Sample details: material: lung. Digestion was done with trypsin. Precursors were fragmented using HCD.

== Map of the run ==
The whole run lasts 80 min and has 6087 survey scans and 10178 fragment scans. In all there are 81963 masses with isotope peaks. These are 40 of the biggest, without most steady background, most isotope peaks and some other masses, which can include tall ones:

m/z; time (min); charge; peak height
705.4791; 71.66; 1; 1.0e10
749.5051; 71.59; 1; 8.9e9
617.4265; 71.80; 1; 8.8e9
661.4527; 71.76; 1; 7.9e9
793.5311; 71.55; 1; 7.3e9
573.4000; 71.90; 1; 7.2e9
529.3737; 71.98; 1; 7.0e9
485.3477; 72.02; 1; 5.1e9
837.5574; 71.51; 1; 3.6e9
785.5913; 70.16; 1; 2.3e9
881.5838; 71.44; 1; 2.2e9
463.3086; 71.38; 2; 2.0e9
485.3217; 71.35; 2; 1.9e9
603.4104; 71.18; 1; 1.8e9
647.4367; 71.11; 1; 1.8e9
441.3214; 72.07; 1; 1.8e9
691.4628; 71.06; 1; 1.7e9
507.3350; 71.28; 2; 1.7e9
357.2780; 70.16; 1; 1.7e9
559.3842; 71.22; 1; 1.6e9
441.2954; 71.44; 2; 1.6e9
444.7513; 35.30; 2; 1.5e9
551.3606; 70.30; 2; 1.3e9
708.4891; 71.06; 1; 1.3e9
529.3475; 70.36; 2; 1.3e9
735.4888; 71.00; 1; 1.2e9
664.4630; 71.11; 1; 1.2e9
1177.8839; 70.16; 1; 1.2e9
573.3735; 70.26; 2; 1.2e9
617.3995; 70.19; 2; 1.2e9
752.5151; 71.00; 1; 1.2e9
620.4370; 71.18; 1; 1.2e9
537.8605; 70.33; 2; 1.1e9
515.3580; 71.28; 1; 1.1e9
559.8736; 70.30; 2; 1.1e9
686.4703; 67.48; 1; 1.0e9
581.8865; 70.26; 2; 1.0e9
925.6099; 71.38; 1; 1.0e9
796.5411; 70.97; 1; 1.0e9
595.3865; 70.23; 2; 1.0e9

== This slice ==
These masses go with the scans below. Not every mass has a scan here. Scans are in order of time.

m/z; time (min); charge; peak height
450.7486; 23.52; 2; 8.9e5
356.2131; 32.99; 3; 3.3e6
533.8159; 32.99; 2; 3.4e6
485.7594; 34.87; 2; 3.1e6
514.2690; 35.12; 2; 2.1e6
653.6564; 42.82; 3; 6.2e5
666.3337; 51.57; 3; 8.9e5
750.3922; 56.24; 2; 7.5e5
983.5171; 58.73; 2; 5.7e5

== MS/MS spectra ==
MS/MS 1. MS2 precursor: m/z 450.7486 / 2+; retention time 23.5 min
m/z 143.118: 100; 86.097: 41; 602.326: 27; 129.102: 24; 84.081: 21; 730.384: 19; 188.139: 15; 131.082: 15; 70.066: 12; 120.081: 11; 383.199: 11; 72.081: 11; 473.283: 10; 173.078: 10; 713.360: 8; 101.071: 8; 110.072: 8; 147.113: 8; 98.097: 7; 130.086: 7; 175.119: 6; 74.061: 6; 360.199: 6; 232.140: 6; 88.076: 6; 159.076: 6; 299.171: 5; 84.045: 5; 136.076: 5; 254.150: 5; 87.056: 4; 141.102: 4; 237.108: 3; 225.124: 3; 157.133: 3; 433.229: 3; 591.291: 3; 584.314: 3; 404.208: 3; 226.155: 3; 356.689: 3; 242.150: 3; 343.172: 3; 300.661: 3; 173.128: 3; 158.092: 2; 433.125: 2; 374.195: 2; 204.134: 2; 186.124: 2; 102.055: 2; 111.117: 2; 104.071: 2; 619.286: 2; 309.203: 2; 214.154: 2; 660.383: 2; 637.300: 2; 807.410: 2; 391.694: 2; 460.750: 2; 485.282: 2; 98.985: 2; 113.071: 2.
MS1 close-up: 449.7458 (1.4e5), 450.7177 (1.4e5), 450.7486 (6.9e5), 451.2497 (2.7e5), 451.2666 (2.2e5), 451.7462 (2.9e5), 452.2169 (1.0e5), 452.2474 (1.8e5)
Peptide call: [Carbamidomethyl]-LQELQGR, highly likely, 90%
Labelled peaks: {"84.045": "E-H2O immonium", "86.097": "L/I immonium", "101.071": "Q immonium", "102.055": "E immonium", "143.118": "a1", "158.092": "y1-NH3", "175.119": "y1", "214.154": "int. LQ-CO", "232.140": "y2", "242.150": "int. LQ", "299.171": "b2", "343.172": "y3-NH3", "356.689": "y6-H2O 2+", "360.199": "y3", "473.283": "y4", "584.314": "y5-H2O", "602.326": "y5", "713.360": "y6-NH3", "730.384": "y6"}

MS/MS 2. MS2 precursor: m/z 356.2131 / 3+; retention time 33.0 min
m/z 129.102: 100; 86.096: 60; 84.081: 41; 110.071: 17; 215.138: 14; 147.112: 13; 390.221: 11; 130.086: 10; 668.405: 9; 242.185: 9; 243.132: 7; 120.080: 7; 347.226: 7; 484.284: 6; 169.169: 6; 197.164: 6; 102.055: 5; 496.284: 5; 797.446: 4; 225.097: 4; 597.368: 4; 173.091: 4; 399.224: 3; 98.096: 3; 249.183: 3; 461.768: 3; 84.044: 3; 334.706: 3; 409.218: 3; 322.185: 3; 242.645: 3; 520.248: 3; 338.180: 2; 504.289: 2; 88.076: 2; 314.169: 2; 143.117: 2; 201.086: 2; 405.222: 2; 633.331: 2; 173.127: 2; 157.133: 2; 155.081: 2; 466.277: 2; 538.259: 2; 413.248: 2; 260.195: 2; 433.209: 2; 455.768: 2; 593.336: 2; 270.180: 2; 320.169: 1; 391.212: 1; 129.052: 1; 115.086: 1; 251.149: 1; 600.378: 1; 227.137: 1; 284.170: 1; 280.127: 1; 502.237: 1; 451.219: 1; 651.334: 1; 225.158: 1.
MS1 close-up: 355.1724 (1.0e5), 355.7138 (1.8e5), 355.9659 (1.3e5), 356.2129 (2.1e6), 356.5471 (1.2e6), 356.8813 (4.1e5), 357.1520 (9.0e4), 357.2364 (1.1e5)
Peptide call: [Carbamidomethyl]-VLEALHSIK, highly likely, 90%
Labelled peaks: {"84.044": "E-H2O immonium", "84.081": "K-NH3 immonium", "86.096": "L/I immonium", "102.055": "E immonium", "110.071": "H immonium", "129.102": "a1", "130.086": "y1-NH3", "147.112": "y1", "173.091": "int. EA-CO", "201.086": "int. EA", "215.138": "int. LE-CO", "225.097": "int. HS", "242.185": "a2", "242.645": "y4 2+", "243.132": "int. LE", "251.149": "int. LH", "260.195": "y2", "270.180": "b2", "314.169": "int. LEA", "320.169": "int. LHS-H2O", "322.185": "int. ALH", "334.706": "y6 2+", "338.180": "int. LHS", "347.226": "y3", "390.221": "y7-H2O 2+", "399.224": "b3", "409.218": "int. ALHS", "455.768": "y8 2+", "466.277": "y4-H2O", "484.284": "y4", "597.368": "y5", "668.405": "y6", "797.446": "y7"}

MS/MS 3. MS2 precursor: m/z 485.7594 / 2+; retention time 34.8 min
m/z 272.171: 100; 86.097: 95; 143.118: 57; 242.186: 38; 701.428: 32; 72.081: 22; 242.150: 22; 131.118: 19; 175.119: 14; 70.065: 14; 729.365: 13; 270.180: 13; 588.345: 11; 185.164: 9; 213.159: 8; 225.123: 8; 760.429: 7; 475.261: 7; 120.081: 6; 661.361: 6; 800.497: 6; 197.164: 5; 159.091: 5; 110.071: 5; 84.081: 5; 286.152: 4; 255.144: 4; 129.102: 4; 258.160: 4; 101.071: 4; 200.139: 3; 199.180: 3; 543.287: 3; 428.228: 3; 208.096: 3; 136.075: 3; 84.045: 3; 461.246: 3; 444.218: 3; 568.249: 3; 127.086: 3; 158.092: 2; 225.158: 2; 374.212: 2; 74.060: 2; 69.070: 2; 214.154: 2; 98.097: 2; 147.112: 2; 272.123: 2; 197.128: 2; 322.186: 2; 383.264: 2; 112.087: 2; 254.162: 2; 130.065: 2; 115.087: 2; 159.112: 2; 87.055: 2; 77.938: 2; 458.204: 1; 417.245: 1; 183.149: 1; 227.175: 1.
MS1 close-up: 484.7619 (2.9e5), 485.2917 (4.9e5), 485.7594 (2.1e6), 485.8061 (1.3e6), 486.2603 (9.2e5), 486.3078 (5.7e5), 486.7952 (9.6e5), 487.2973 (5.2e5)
Peptide call: IQWVGDPR, highly likely, 95%
Labelled peaks: {"70.065": "P immonium", "72.081": "V immonium", "84.045": "Q-NH3 immonium", "86.097": "L/I immonium", "101.071": "Q immonium", "112.087": "R-NH3 immonium", "158.092": "y1-NH3", "159.091": "W immonium", "175.119": "y1", "214.154": "a2", "225.123": "b2-NH3", "242.150": "b2", "254.162": "y2-H2O", "255.144": "y2-NH3", "258.160": "int. WV-CO", "272.123": "int. VGD", "272.171": "y2", "286.152": "int. WV", "428.228": "b3", "444.218": "y4", "458.204": "int. WVGD", "543.287": "y5", "729.365": "y6"}

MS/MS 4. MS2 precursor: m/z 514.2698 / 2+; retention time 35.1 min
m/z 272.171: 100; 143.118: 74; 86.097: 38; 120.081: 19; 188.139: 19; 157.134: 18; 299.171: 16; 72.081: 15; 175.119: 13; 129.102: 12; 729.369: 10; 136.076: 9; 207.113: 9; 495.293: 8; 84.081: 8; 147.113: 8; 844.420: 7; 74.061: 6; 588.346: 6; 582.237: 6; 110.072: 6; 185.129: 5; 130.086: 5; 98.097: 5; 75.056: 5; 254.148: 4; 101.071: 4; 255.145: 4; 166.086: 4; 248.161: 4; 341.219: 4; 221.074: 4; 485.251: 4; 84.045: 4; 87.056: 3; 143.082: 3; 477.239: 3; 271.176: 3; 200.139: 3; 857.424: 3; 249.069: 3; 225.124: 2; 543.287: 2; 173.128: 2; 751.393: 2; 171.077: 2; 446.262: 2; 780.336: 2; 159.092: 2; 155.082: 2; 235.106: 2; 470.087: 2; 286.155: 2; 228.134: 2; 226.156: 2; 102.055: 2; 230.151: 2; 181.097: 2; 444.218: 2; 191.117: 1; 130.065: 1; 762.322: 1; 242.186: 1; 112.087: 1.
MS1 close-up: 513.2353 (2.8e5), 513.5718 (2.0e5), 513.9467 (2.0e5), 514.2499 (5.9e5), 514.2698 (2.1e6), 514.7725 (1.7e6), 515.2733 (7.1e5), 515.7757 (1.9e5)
Compared with scan 3, this peptide measures about 57.02 Da heavier. The peaks in common include scan 3's y1, y2, y4, y5 and y6. Shifted by that mass: that scan's b2 to 299.171, b3 to 485.251.
Peptide call: [Carbamidomethyl]-IQWVGDPR, highly likely, 90%
Labelled peaks: {"72.081": "V immonium", "84.045": "Q-NH3 immonium", "86.097": "L/I immonium", "101.071": "Q immonium", "112.087": "R-NH3 immonium", "143.118": "a1", "159.092": "W immonium", "175.119": "y1", "255.145": "y2-NH3", "271.176": "a2", "272.171": "y2", "286.155": "int. WV", "299.171": "b2", "444.218": "y4", "485.251": "b3", "543.287": "y5", "729.369": "y6", "857.424": "y7"}

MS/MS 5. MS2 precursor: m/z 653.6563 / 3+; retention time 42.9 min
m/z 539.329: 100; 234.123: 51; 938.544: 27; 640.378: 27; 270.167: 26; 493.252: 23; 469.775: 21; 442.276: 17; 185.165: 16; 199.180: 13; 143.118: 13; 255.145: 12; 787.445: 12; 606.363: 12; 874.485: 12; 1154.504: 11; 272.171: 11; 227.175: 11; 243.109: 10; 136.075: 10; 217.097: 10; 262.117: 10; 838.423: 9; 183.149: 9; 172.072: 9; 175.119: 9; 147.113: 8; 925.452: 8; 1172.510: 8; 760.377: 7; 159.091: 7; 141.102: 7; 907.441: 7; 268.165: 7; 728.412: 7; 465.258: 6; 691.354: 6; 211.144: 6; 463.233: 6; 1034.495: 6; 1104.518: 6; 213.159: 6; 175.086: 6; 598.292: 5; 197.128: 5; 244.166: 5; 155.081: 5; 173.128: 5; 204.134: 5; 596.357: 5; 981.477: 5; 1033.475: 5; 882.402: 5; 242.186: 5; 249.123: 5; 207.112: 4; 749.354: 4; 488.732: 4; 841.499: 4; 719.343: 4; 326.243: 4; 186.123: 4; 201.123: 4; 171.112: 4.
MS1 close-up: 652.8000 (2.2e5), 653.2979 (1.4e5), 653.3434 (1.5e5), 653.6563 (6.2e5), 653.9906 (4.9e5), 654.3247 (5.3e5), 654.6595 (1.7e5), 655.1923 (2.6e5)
Peptide call: [Carbamidomethyl]-GGALHPTFSC[Carbamidomethyl]SFTPGLPR, more likely than not, 70%
Labelled peaks: {"143.118": "int. GL-CO", "155.081": "int. PG", "171.112": "int. GL", "172.072": "b2", "175.119": "y1", "183.149": "int. LP-CO", "211.144": "int. LP", "243.109": "b3", "249.123": "int. TF", "255.145": "y2-NH3", "268.165": "int. PGL", "270.167": "y5 2+", "272.171": "y2", "442.276": "y4", "463.233": "b9 2+", "465.258": "a5", "493.252": "b5", "539.329": "y5", "640.378": "y6", "691.354": "b7", "787.445": "y7", "838.423": "b8", "874.485": "y8", "907.441": "b9-H2O", "925.452": "b9", "1104.518": "y10-NH3", "1154.504": "b11-H2O", "1172.510": "b11"}

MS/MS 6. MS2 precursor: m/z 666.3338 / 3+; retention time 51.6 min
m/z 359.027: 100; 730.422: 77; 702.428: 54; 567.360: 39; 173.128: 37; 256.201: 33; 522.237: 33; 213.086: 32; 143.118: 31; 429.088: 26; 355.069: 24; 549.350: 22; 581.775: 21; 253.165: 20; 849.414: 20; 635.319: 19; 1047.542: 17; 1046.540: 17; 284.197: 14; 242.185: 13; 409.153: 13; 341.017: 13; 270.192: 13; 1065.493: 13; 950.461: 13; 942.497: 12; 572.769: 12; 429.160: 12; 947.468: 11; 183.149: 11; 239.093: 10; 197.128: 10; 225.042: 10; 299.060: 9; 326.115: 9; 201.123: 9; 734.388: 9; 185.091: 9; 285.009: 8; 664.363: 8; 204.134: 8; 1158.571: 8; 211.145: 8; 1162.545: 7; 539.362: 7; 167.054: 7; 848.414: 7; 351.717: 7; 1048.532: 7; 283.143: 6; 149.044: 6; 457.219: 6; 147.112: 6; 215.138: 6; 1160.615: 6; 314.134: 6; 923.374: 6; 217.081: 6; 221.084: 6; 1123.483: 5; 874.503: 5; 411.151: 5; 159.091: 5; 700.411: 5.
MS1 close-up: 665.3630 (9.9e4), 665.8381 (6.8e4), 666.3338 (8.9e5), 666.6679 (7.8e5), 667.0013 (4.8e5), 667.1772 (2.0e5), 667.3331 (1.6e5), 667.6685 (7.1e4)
Peptide call: SIYVHTFC[Carbamidomethyl]DPLFEAIGK, about even, 60%
Labelled peaks: {"147.112": "y1", "173.128": "a2", "201.123": "b2", "204.134": "y2", "664.363": "y6", "848.414": "b7", "874.503": "y8", "1123.483": "b9"}

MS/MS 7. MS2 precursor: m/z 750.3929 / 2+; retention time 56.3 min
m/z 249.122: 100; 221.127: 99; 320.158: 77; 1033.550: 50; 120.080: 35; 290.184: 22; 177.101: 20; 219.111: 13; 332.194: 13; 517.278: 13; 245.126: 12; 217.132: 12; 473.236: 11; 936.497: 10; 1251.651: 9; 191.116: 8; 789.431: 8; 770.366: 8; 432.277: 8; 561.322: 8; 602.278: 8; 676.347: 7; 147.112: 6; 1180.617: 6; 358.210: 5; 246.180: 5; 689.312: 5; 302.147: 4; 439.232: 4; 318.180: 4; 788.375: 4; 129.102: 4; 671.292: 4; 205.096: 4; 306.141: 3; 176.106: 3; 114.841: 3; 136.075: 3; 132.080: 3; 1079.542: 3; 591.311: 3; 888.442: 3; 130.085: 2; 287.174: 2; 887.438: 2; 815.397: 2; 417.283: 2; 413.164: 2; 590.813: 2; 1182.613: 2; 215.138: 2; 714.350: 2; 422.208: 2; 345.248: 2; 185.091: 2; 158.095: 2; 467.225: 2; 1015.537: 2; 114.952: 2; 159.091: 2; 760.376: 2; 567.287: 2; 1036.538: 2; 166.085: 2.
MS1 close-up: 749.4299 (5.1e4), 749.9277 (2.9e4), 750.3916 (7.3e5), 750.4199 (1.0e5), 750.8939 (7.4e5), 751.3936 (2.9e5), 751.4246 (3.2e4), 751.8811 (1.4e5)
Peptide call: TFAFPFLDESVVK, almost certain, 99%
Labelled peaks: {"120.080": "F immonium", "129.102": "y1-H2O", "130.085": "y1-NH3", "147.112": "y1", "191.116": "int. FA-CO", "217.132": "int. FP-CO", "219.111": "int. FA", "221.127": "a2", "245.126": "int. FP", "246.180": "y2", "249.122": "b2", "302.147": "b3-H2O", "320.158": "b3", "345.248": "y3", "358.210": "int. PFL", "432.277": "y4", "439.232": "a4", "467.225": "b4", "473.236": "int. PFLD", "517.278": "y9 2+", "561.322": "y5", "590.813": "y10 2+", "591.311": "y10 2+ iso1", "602.278": "int. PFLDE", "676.347": "y6", "689.312": "int. PFLDES", "789.431": "y7", "936.497": "y8", "1015.537": "y9-H2O", "1033.550": "y9", "1180.617": "y10", "1251.651": "y11"}

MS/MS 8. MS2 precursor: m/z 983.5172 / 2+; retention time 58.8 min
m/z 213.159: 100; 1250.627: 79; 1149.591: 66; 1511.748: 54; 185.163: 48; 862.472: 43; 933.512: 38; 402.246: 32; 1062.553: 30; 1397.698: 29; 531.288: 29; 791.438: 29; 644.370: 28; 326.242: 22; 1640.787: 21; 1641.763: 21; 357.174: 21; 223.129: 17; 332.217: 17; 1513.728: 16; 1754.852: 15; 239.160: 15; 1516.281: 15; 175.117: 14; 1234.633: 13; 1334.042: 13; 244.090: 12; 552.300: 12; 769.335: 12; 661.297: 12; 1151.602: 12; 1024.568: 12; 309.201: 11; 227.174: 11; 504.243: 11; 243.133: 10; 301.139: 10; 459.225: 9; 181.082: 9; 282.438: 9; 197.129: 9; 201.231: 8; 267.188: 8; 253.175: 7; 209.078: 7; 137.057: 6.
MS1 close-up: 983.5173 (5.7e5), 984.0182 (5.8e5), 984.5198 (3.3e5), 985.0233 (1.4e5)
Peptide call: VLLENFTSEAAFIENLR, almost certain, 99%
Labelled peaks: {"175.117": "y1", "185.163": "a2", "213.159": "b2", "227.174": "int. LL", "243.133": "int. LE", "244.090": "int. EN", "326.242": "b3", "357.174": "int. LEN", "402.246": "y3", "504.243": "int. LENF", "531.288": "y4", "552.300": "b5-NH3", "644.370": "y5", "791.438": "y6", "862.472": "y7", "933.512": "y8", "1062.553": "y9", "1149.591": "y10", "1250.627": "y11", "1397.698": "y12", "1511.748": "y13", "1640.787": "y14"}

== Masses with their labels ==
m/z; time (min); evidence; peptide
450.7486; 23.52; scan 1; [Carbamidomethyl]-LQELQGR
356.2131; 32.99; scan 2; [Carbamidomethyl]-VLEALHSIK
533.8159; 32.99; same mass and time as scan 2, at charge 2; [Carbamidomethyl]-VLEALHSIK
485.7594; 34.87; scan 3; IQWVGDPR
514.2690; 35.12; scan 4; [Carbamidomethyl]-IQWVGDPR
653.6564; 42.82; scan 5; [Carbamidomethyl]-GGALHPTFSC[Carbamidomethyl]SFTPGLPR (uncertain)
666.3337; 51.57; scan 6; SIYVHTFC[Carbamidomethyl]DPLFEAIGK (uncertain)
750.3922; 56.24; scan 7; TFAFPFLDESVVK
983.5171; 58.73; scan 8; VLLENFTSEAAFIENLR